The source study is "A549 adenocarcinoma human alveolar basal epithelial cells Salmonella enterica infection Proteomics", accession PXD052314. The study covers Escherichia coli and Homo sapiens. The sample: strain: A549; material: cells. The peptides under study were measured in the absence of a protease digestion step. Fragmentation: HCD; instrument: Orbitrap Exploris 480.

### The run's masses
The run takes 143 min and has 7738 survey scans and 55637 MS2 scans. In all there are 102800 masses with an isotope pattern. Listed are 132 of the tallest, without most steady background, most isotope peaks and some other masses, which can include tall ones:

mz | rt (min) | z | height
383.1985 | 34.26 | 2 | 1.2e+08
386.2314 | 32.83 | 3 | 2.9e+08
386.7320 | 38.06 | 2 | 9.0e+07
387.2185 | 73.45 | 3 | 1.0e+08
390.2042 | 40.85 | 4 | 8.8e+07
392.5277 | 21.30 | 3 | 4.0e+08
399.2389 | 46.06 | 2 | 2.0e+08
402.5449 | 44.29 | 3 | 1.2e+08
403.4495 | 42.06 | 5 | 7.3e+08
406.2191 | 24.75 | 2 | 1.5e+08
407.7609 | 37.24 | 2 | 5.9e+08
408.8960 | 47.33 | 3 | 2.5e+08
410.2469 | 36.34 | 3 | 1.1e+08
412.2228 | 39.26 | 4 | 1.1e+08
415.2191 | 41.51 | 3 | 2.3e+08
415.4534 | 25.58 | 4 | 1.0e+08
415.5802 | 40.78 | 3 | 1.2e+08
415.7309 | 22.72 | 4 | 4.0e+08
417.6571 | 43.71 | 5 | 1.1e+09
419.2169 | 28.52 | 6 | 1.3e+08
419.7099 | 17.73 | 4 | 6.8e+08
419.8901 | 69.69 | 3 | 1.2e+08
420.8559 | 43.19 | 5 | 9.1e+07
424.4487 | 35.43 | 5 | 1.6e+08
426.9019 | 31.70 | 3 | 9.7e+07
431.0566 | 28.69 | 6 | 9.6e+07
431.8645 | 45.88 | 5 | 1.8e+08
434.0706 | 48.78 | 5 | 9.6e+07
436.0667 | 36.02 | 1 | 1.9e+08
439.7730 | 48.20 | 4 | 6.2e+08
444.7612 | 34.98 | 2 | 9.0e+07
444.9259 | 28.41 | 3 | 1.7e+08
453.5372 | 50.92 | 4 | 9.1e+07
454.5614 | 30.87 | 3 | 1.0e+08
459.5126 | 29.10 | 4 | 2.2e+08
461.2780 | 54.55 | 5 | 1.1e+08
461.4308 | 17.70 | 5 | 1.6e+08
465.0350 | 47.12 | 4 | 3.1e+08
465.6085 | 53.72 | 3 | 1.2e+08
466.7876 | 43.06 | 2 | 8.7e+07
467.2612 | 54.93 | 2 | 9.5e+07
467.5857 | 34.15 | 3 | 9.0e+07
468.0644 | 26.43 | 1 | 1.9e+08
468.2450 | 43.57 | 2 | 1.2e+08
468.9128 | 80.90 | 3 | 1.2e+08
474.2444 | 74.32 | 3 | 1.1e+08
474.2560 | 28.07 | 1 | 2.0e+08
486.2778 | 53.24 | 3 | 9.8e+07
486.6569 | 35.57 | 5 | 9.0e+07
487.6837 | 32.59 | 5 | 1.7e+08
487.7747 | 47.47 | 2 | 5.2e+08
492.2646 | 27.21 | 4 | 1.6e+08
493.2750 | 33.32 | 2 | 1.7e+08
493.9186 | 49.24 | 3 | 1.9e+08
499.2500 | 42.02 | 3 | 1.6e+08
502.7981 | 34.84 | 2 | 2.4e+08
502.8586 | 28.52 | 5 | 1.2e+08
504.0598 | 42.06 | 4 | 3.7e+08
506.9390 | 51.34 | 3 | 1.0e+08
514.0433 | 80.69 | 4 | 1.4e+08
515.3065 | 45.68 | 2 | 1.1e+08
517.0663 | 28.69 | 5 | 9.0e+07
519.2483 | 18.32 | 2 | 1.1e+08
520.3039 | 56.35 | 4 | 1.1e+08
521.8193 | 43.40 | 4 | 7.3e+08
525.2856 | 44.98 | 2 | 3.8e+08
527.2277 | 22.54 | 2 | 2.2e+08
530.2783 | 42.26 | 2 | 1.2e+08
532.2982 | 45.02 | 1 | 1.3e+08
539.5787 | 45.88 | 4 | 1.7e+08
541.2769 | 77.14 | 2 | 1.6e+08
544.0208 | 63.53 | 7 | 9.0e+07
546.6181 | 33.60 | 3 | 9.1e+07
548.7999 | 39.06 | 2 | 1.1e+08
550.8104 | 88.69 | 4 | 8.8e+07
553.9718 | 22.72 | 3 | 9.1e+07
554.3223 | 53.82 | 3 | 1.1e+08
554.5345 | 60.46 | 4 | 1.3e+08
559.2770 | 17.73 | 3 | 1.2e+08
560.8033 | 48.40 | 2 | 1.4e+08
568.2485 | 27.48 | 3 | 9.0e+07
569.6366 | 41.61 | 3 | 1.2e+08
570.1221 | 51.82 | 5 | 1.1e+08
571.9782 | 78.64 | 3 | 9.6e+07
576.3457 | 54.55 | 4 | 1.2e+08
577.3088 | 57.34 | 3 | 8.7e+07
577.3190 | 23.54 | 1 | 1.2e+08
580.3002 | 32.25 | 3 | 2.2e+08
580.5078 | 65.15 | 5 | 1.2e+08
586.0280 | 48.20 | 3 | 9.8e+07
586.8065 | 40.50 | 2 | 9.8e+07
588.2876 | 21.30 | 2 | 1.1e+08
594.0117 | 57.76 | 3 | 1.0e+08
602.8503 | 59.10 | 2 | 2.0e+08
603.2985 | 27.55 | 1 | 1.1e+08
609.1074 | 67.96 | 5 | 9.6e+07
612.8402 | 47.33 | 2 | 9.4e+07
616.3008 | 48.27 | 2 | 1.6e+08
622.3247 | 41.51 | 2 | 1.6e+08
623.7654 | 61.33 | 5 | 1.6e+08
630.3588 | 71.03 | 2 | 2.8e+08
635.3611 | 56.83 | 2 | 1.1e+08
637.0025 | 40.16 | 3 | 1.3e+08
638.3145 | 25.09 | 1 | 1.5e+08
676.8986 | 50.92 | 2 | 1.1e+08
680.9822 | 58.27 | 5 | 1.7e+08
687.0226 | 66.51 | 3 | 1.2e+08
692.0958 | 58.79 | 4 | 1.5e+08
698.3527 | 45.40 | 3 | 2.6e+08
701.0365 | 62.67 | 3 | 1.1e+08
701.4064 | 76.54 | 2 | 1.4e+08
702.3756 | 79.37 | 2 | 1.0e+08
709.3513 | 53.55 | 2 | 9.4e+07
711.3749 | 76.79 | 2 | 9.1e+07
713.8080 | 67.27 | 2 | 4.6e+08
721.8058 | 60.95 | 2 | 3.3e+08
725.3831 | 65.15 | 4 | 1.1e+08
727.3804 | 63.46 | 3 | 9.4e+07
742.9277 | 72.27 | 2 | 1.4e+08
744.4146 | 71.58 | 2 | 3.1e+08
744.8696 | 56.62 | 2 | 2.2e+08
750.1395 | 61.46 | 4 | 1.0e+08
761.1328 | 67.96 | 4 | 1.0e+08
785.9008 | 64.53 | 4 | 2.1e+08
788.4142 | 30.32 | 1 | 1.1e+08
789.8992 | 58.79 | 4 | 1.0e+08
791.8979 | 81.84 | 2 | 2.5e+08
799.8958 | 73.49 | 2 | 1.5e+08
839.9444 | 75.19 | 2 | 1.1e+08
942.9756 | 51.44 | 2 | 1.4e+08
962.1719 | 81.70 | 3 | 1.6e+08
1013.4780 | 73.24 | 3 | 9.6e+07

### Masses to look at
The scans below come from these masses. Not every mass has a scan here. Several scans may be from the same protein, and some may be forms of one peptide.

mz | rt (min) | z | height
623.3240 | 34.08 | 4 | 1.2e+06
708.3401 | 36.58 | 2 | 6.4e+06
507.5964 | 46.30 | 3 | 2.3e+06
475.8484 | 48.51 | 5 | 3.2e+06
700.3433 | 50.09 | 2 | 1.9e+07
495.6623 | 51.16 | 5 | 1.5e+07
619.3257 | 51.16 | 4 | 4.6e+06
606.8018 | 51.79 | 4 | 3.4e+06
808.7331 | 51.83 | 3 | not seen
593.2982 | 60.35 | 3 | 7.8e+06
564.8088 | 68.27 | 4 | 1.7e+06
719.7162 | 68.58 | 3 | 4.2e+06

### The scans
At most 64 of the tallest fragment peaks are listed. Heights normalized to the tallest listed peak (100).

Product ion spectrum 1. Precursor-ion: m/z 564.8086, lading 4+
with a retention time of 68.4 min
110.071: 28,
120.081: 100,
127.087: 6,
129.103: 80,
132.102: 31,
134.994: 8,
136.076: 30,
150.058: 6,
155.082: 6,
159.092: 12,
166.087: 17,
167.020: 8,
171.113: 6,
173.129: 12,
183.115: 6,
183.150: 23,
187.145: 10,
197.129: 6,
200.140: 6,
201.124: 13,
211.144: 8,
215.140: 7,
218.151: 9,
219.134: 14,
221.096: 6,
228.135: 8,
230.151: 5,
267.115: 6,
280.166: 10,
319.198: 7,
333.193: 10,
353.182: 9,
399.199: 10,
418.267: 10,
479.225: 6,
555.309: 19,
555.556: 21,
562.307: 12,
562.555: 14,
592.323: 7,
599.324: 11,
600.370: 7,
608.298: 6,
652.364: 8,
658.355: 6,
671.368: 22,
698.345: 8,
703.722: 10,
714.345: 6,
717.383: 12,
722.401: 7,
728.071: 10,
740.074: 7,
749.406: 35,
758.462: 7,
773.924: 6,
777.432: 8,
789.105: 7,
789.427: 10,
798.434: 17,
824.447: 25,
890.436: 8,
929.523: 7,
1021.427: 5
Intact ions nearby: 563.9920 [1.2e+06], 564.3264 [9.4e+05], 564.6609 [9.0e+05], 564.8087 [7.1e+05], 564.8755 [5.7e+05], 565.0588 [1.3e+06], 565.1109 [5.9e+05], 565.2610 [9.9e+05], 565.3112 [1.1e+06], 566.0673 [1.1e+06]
Peak assignments:
* 333.19 = y2+ +KW
* 758.46 = y6+
* 717.38 = y11++
* 773.92 = y12++ +I
* 824.45 = y13++ +T
* 929.52 = y15++ +PI
* 228.14 = b2+ +IN
* 399.20 = b4+ +GN
* 479.23 = b5-NH3+
* 200.14 = a2+
* 120.08 = immonium F
* 159.09 = immonium W
What it could be:
1) INGNPITIFQERDPSKIKW (prob. 90%)
Protein: Glyceraldehyde-3-phosphate dehydrogenase (GAPDH, P04406)

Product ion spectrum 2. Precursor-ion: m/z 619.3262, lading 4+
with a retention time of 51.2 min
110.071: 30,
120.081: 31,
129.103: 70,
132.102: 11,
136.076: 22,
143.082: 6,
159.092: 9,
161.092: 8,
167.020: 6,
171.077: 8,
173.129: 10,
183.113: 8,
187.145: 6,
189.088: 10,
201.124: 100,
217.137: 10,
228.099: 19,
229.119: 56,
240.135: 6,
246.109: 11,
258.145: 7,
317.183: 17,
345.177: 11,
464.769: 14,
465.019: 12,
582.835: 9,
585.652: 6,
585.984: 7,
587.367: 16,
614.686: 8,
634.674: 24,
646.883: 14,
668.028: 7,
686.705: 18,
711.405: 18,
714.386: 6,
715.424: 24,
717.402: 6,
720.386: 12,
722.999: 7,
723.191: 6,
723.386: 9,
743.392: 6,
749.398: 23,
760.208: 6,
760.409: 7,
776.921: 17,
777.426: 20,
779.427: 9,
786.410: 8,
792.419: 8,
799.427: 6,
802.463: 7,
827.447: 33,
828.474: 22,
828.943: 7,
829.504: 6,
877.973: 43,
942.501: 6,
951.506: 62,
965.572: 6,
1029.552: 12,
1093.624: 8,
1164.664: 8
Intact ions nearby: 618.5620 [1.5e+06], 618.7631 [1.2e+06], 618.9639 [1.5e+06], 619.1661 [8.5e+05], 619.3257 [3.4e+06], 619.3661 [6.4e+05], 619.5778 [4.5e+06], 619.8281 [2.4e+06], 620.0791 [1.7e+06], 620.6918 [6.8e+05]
Peak assignments:
* 587.37 = y6+
* 715.42 = y7+ +Q
* 965.57 = y9+ +HL
* 1093.62 = y11+ +GA
* 1164.66 = y12+ +A
* 582.84 = y12++
* 646.88 = y13++ +K
* 711.41 = y14++ +E
* 776.92 = y15++ +M
* 827.45 = y16++ +T
* 877.97 = y17++ +T
* 585.65 = y17+++
* 951.51 = y18++ +F
* 634.67 = y18+++
* 1029.55 = y20++ +GV
* 686.71 = y20+++
* 720.39 = y21+++ +T
* 749.40 = y22+++ +S
* 792.42 = y23+++ +E
* 229.12 = b2+ +VE
* 786.41 = b23+++
* 942.50 = y18-H2O++
* 201.12 = a2+
* 161.09 = int. ST-CO
* 171.08 = int. ST-H2O
* 189.09 = int. ST
* 228.10 = int. STG-H2O
* 240.14 = int. EK-H2O
* 246.11 = int. STG
* 258.15 = int. EK
* 345.18 = int. STGV
* 110.07 = immonium H
* 120.08 = immonium F
* 585.98 = y17+++ isotope
* 777.43 = y15++ isotope
What it could be:
1) VESTGVFTTMEKAGAHLQGGAKRV (prob. 99%)
Protein: Glyceraldehyde-3-phosphate dehydrogenase (GAPDH, P04406)

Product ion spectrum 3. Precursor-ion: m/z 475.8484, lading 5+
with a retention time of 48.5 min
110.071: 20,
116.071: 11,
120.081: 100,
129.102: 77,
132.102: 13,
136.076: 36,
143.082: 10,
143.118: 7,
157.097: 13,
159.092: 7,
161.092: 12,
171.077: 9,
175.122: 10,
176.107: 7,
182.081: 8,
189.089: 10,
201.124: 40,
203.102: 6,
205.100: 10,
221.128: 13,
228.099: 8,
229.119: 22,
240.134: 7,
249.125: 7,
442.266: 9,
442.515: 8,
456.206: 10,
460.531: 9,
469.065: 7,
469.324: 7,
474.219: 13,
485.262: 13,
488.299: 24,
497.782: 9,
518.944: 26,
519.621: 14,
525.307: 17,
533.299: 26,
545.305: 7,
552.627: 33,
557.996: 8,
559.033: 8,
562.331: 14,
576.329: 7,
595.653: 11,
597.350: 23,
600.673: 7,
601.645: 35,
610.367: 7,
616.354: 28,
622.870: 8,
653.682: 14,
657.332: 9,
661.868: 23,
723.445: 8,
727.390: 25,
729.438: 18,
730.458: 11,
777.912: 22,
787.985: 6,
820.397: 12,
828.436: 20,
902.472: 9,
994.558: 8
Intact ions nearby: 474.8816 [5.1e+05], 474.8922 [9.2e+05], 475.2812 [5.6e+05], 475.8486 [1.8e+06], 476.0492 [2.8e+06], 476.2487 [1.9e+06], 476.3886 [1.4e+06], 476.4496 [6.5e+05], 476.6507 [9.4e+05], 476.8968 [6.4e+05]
Against scan 2, the neutral mass is about 99.07 Da lighter. The peaks in common include scan 2's b2+. Shifted by that mass, divided by the ion's charge: scan 2's y6+ to 488.30 (y5+ here), y7+ to 616.35 (y6+ here), y11+ to 994.56 (y10+ here), y12++ to 533.30 (y11++ here), y13++ to 597.35 (y12++ here).
Peak assignments:
* 175.12 = y1+ +R
* 488.30 = y5+
* 616.35 = y6+ +Q
* 729.44 = y7+ +L
* 994.56 = y10+ +GAH
* 497.78 = y10++
* 533.30 = y11++ +A
* 597.35 = y12++ +K
* 661.87 = y13++ +E
* 727.39 = y14++ +M
* 485.26 = y14+++
* 777.91 = y15++ +T
* 518.94 = y15+++
* 828.44 = y16++ +T
* 552.63 = y16+++
* 601.65 = y17+++ +F
* 653.68 = y19+++ +GV
* 229.12 = b2+ +VE
* 474.22 = b5+ +STG
* 456.21 = b5-H2O+
* 201.12 = a2+
* 129.10 = int. GV-CO
* 157.10 = int. GV
* 161.09 = int. ST-CO
* 171.08 = int. ST-H2O
* 189.09 = int. ST
* 203.10 = int. TT
* 221.13 = int. FT-CO
* 249.13 = int. FT
* 110.07 = immonium H
* 120.08 = immonium F
What it could be:
1) VESTGVFTTMEKAGAHLQGGAKR (prob. 99%)
Protein: Glyceraldehyde-3-phosphate dehydrogenase (GAPDH, P04406)

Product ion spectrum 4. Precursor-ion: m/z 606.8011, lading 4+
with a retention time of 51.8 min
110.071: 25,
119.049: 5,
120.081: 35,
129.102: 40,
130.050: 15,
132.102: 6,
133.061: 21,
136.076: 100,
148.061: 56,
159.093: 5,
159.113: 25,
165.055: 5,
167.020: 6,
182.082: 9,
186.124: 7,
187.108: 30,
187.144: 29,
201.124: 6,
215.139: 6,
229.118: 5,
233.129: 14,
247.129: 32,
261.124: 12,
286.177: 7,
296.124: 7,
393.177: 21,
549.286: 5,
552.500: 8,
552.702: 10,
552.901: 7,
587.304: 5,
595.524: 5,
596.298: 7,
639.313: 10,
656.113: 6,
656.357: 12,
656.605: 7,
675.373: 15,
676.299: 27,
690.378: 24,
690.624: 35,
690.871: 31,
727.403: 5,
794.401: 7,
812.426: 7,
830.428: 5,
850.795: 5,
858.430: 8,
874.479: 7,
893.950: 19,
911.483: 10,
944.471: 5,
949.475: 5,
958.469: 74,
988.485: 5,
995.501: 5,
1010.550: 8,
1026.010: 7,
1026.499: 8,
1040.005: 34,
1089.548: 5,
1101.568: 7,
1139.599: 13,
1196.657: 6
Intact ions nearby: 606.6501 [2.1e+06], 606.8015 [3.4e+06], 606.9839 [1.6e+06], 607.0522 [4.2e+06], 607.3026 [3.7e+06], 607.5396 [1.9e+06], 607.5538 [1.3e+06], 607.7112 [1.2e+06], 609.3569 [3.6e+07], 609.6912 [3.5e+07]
Peak assignments:
* 148.06 = y1+ +E
* 247.13 = y2+ +V
* 676.30 = b5+
* 988.49 = b8+ +PSK
* 1101.57 = b9+ +I
* 794.40 = b13++
* 858.43 = b15++ +AG
* 893.95 = b16++ +A
* 596.30 = b16+++
* 958.47 = b17++ +E
* 639.31 = b17+++
* 1040.01 = b18++ +Y
* 130.05 = y1-H2O+
* 229.12 = y2-H2O+
* 120.08 = immonium F
* 136.08 = immonium Y
* 159.09 = immonium W
What it could be:
1) FQERDPSKIKWGDAGAEYVVE (prob. 99%)
Protein: Glyceraldehyde-3-phosphate dehydrogenase (GAPDH, P04406)

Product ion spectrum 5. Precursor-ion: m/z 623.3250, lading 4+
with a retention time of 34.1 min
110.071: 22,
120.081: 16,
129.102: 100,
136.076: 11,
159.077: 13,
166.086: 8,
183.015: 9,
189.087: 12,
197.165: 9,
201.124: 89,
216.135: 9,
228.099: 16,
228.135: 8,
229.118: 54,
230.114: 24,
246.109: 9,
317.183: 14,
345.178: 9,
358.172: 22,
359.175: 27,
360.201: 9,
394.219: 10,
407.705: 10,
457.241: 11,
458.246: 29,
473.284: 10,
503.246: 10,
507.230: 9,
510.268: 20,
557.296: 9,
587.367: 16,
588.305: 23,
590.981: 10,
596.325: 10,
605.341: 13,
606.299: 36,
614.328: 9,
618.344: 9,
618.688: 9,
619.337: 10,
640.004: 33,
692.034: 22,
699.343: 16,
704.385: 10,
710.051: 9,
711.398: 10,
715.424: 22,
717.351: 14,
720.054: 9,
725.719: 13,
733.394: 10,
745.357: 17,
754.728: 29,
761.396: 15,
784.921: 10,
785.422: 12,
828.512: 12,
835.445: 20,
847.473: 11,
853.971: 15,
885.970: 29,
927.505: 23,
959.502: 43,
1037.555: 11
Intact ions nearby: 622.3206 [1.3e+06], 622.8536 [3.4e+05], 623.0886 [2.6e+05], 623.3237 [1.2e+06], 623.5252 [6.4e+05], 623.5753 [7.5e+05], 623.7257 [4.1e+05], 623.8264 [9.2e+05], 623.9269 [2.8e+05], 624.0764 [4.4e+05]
Relative to scan 2, this peptide measures about 16.00 Da heavier. Shared peaks include scan 2's b2+, y6+, y7+ and y14++. Shifted by that mass, divided by the ion's charge: scan 2's y15++ to 784.92, y16++ to 835.45, y17++ to 885.97, y17+++ to 590.98, y18++ to 959.50.
Peak assignments:
* 587.37 = y6+
* 715.42 = y7+ +Q
* 828.51 = y8+ +L
* 711.40 = y14++
* 784.92 = y15++ +M(+15.99)
* 835.45 = y16++ +T
* 557.30 = y16+++
* 885.97 = y17++ +T
* 590.98 = y17+++
* 959.50 = y18++ +F
* 640.00 = y18+++
* 1037.56 = y20++ +GV
* 692.03 = y20+++
* 725.72 = y21+++ +T
* 754.73 = y22+++ +S
* 229.12 = b2+ +VE
* 699.34 = b13++
* 853.97 = y17-CH4SO++
* 927.51 = y18-CH4SO++
* 201.12 = a2+
* 159.08 = int. TG
* 189.09 = int. ST
* 228.10 = int. STG-H2O
* 246.11 = int. STG
* 345.18 = int. STGV
* 110.07 = immonium H
* 120.08 = immonium F
* 785.42 = y15++ isotope
What it could be:
1) VESTGVFTTM(+15.99)EKAGAHLQGGAKRV (prob. 99%)
Protein: Glyceraldehyde-3-phosphate dehydrogenase (GAPDH, P04406)

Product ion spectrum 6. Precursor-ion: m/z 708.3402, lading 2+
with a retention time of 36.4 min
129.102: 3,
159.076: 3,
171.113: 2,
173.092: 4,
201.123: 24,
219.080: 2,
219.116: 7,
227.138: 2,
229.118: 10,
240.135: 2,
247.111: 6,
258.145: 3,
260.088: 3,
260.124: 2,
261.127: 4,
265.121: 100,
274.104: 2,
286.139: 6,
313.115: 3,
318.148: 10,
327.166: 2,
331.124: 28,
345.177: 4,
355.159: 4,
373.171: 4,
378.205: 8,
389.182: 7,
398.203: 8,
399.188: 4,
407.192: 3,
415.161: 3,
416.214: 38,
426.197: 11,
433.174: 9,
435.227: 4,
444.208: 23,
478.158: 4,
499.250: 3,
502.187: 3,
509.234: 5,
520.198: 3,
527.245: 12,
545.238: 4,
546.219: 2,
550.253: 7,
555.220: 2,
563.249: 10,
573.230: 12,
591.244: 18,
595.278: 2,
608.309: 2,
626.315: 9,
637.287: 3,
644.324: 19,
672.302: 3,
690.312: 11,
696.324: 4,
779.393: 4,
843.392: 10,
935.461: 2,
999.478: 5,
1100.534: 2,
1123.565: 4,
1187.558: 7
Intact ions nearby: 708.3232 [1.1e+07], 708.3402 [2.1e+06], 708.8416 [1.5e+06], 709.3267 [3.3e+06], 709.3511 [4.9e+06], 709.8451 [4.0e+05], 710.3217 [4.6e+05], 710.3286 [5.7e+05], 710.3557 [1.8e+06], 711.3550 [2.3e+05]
Peak assignments:
* 595.28 = y5+
* 696.32 = y6+ +T
* 843.39 = y7+ +F
* 999.48 = y9+ +GV
* 1100.53 = y10+ +T
* 1187.56 = y11+ +S
* 229.12 = b2+ +VE
* 779.39 = y7-CH4SO+
* 1123.57 = y11-CH4SO+
* 399.19 = b4-H2O+
* 201.12 = a2+
What it could be:
1) VESTGVFTTM(+15.99)EKA (prob. 90%)
Protein: Glyceraldehyde-3-phosphate dehydrogenase (GAPDH, P04406)

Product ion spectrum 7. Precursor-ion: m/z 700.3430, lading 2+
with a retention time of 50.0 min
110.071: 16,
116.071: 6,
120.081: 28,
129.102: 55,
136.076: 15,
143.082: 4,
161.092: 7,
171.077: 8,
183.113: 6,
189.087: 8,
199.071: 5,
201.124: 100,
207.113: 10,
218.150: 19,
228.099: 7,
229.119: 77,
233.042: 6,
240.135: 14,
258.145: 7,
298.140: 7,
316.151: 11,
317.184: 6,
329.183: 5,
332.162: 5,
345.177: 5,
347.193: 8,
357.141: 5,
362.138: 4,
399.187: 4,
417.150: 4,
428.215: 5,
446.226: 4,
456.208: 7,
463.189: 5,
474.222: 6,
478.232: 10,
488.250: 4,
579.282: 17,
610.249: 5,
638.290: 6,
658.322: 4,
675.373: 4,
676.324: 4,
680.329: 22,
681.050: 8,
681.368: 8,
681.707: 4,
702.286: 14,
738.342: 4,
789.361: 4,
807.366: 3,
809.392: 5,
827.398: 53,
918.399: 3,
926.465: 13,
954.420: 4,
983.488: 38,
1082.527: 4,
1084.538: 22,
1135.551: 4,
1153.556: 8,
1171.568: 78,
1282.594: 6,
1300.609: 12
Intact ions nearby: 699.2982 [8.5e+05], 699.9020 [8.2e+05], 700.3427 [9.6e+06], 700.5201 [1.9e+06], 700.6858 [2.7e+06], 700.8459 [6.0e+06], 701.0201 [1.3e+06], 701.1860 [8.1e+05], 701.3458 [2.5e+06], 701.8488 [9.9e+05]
Relative to scan 6, this peptide measures about 15.99 Da lighter. Recurring here: that scan's b2+. Moved by the same mass: scan 6's y5+ to 579.28, y6+ to 680.33, y7+ to 827.40, y9+ to 983.49, y10+ to 1084.54.
Peak assignments:
* 218.15 = y2+ +KA
* 347.19 = y3+ +E
* 478.23 = y4+ +M
* 579.28 = y5+ +T
* 680.33 = y6+ +T
* 827.40 = y7+ +F
* 926.47 = y8+ +V
* 983.49 = y9+ +G
* 1084.54 = y10+ +T
* 1171.57 = y11+ +S
* 1300.61 = y12+ +E
* 229.12 = b2+ +VE
* 316.15 = b3+ +S
* 474.22 = b5+ +TG
* 329.18 = y3-H2O+
* 809.39 = y7-H2O+
* 1153.56 = y11-H2O+
* 1282.59 = y12-H2O+
* 298.14 = b3-H2O+
* 399.19 = b4-H2O+
* 456.21 = b5-H2O+
* 201.12 = a2+
* 446.23 = a5+
* 161.09 = int. ST-CO
* 171.08 = int. ST-H2O
* 189.09 = int. ST
* 240.14 = int. EK-H2O
* 258.15 = int. EK
* 345.18 = int. STGV
* 362.14 = int. TME
* 463.19 = int. TTME
* 120.08 = immonium F
What it could be:
1) VESTGVFTTMEKA (prob. 99%)
Protein: Glyceraldehyde-3-phosphate dehydrogenase (GAPDH, P04406)

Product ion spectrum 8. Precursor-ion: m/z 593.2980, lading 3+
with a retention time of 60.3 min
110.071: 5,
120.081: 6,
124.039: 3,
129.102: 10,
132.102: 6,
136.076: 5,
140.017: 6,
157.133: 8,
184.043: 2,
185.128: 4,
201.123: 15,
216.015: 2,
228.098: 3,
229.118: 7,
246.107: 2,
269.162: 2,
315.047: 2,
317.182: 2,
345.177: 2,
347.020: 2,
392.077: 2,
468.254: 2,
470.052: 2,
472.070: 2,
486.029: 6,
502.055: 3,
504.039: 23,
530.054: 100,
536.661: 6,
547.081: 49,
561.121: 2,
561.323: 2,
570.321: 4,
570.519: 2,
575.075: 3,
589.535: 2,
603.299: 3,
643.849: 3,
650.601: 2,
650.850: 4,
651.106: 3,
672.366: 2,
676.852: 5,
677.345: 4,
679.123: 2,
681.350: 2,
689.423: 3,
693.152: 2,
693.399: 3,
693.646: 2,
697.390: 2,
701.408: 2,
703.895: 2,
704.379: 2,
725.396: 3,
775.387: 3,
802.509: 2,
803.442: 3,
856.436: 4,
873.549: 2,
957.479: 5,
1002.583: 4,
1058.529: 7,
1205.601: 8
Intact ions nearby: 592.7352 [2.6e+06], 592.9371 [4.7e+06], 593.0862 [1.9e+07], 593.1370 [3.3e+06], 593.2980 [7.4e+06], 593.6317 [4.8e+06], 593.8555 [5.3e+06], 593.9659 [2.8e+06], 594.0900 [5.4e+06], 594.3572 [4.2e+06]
Compared with scan 7, this peptide measures about 378.20 Da heavier. The peaks in common include scan 7's b2+. Shifted by that mass: scan 7's y3+ to 725.40 (y7+ here), y4+ to 856.44 (y8+ here), y5+ to 957.48 (y9+ here), y6+ to 1058.53 (y10+ here), y7+ to 1205.60 (y11+ here).
Peak assignments:
* 132.10 = y1+ +L
* 269.16 = y2+ +H
* 468.25 = y5+ +AGA
* 725.40 = y7+ +EK
* 856.44 = y8+ +M
* 957.48 = y9+ +T
* 1058.53 = y10+ +T
* 1205.60 = y11+ +F
* 603.30 = y11++
* 681.35 = y13++ +GV
* 775.39 = y15++ +ST
* 229.12 = b2+ +VE
* 201.12 = a2+
* 110.07 = immonium H
* 120.08 = immonium F
What it could be:
1) VESTGVFTTMEKAGAHL (prob. 99%)
Protein: Glyceraldehyde-3-phosphate dehydrogenase (GAPDH, P04406)

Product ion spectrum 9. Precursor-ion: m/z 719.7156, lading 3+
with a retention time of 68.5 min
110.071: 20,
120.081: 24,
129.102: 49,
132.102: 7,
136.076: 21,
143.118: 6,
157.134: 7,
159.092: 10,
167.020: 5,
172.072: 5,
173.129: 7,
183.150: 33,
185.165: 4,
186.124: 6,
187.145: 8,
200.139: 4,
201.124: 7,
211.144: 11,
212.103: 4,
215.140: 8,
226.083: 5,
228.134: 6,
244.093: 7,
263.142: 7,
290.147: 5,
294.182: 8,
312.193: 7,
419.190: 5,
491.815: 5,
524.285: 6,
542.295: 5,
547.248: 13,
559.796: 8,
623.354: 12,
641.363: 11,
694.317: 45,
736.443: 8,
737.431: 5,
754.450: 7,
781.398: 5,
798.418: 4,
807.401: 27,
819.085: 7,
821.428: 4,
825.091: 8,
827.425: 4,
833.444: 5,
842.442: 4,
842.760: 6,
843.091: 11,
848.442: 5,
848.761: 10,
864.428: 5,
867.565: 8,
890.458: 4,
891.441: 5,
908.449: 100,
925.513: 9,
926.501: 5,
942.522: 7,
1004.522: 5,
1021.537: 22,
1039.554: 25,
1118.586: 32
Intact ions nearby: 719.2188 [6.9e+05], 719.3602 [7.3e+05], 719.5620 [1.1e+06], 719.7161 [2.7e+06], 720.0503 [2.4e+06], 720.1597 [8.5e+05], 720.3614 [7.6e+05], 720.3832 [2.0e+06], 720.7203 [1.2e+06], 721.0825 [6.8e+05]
Peak assignments:
* 290.15 = y2+ +RD
* 419.19 = y3+ +E
* 547.25 = y4+ +Q
* 694.32 = y5+ +F
* 807.40 = y6+ +I
* 908.45 = y7+ +T
* 1021.54 = y8+ +I
* 1118.59 = y9+ +P
* 559.80 = y9++
* 244.09 = b2+ +EN
* 542.30 = b5+ +GKL
* 641.36 = b6+ +V
* 754.45 = b7+ +I
* 925.51 = b9+ +NG
* 1039.55 = b10+ +N
* 226.08 = b2-H2O+
* 524.29 = b5-H2O+
* 623.35 = b6-H2O+
* 736.44 = b7-H2O+
* 172.07 = int. NG
* 183.15 = int. PI-CO
* 186.12 = int. GK
* 187.15 = int. IT-CO
* 200.14 = int. IN-CO
* 211.14 = int. PI
* 212.10 = int. NP
* 215.14 = int. IT
* 228.13 = int. IN
* 294.18 = int. PIT-H2O
* 312.19 = int. PIT
* 120.08 = immonium F
What it could be:
1) ENGKLVINGNPITIFQERD (prob. 99%)
Protein: Glyceraldehyde-3-phosphate dehydrogenase (GAPDH, P04406)

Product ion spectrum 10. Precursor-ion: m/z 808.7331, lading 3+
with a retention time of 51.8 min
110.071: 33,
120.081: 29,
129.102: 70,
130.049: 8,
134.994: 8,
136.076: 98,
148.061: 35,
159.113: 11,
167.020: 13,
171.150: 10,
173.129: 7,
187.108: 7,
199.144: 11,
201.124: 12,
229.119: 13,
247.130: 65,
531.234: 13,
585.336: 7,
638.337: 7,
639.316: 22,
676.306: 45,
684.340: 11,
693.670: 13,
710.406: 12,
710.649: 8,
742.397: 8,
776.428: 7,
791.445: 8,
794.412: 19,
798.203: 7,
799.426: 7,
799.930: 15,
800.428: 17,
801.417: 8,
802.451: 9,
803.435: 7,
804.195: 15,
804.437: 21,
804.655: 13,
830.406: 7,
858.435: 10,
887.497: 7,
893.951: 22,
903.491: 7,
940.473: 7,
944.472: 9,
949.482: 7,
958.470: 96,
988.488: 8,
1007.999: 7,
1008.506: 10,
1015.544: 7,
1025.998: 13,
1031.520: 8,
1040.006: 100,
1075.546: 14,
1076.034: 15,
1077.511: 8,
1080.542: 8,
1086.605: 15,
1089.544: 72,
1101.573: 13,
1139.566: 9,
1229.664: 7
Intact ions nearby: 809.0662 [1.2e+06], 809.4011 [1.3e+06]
Same neutral mass as scan 4, in a different charge state and at about the same time. The peaks in common include that scan's b9+, b13++, b15++, b16++, b17++, b18++, y1+ and y2+.
Peak assignments:
* 148.06 = y1+ +E
* 247.13 = y2+ +V
* 676.31 = b5+
* 988.49 = b8+ +PSK
* 1101.57 = b9+ +I
* 1229.66 = b10+ +K
* 794.41 = b13++ +WGD
* 858.44 = b15++ +AG
* 893.95 = b16++ +A
* 958.47 = b17++ +E
* 1040.01 = b18++ +Y
* 1089.54 = b19++ +V
* 130.05 = y1-H2O+
* 229.12 = y2-H2O+
* 1080.54 = b19-H2O++
* 171.15 = int. VV-CO
* 199.14 = int. VV
* 120.08 = immonium F
* 136.08 = immonium Y
What it could be:
1) FQERDPSKIKWGDAGAEYVVE (prob. 99%)
Protein: Glyceraldehyde-3-phosphate dehydrogenase (GAPDH, P04406)

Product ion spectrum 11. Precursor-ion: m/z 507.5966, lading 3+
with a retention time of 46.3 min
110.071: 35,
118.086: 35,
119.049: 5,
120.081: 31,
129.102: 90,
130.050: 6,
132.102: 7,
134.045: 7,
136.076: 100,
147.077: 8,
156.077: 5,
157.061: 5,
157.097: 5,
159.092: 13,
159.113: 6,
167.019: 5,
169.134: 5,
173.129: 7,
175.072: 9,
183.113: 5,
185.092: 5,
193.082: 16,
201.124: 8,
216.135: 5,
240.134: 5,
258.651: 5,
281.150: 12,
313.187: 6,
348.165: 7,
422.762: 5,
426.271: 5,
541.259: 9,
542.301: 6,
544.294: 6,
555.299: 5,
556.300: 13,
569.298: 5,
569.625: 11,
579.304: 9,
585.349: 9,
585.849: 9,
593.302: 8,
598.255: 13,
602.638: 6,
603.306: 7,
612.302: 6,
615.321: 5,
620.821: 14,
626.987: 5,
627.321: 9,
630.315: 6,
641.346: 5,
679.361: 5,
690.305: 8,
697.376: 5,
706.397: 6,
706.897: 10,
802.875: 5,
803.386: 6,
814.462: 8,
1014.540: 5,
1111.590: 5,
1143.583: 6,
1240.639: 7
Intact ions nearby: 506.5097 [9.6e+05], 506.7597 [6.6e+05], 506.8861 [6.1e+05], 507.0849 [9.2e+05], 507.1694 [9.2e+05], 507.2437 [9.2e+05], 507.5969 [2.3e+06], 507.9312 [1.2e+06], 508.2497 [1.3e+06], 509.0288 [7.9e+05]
Peak assignments:
* 118.09 = y1+ +V
* 281.15 = y2+ +Y
* 185.09 = b2+ +PS
* 313.19 = b3+ +K
* 157.10 = b3++
* 426.27 = b4+ +I
* 1111.59 = b11+
* 556.30 = b11++
* 1240.64 = b12+ +E
* 620.82 = b12++
* 612.30 = b12-NH3++
* 136.08 = immonium Y
* 159.09 = immonium W
What it could be:
1) PSKIKWGDAGAEYV (prob. 90%)
Protein: Glyceraldehyde-3-phosphate dehydrogenase (GAPDH, P04406)

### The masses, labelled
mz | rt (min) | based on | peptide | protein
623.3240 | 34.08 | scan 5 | VESTGVFTTM(+15.99)EKAGAHLQGGAKRV | GAPDH
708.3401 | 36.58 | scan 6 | VESTGVFTTM(+15.99)EKA | GAPDH
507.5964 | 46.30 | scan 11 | PSKIKWGDAGAEYV | GAPDH
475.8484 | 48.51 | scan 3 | VESTGVFTTMEKAGAHLQGGAKR | GAPDH
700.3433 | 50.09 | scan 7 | VESTGVFTTMEKA | GAPDH
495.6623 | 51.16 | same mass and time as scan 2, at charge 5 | VESTGVFTTMEKAGAHLQGGAKRV | GAPDH
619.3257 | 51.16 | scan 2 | VESTGVFTTMEKAGAHLQGGAKRV | GAPDH
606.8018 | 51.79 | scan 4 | FQERDPSKIKWGDAGAEYVVE | GAPDH
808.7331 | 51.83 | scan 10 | FQERDPSKIKWGDAGAEYVVE | GAPDH
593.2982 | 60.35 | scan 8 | VESTGVFTTMEKAGAHL | GAPDH
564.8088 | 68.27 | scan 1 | INGNPITIFQERDPSKIKW | GAPDH
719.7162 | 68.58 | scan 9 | ENGKLVINGNPITIFQERD | GAPDH

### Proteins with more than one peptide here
- Scans 1, 2, 3, 4, 5, 6, 7, 8, 9, 10 and 11: 8 peptides of Glyceraldehyde-3-phosphate dehydrogenase (GAPDH, P04406). These scans cover residues 63-119 of its 335 residues.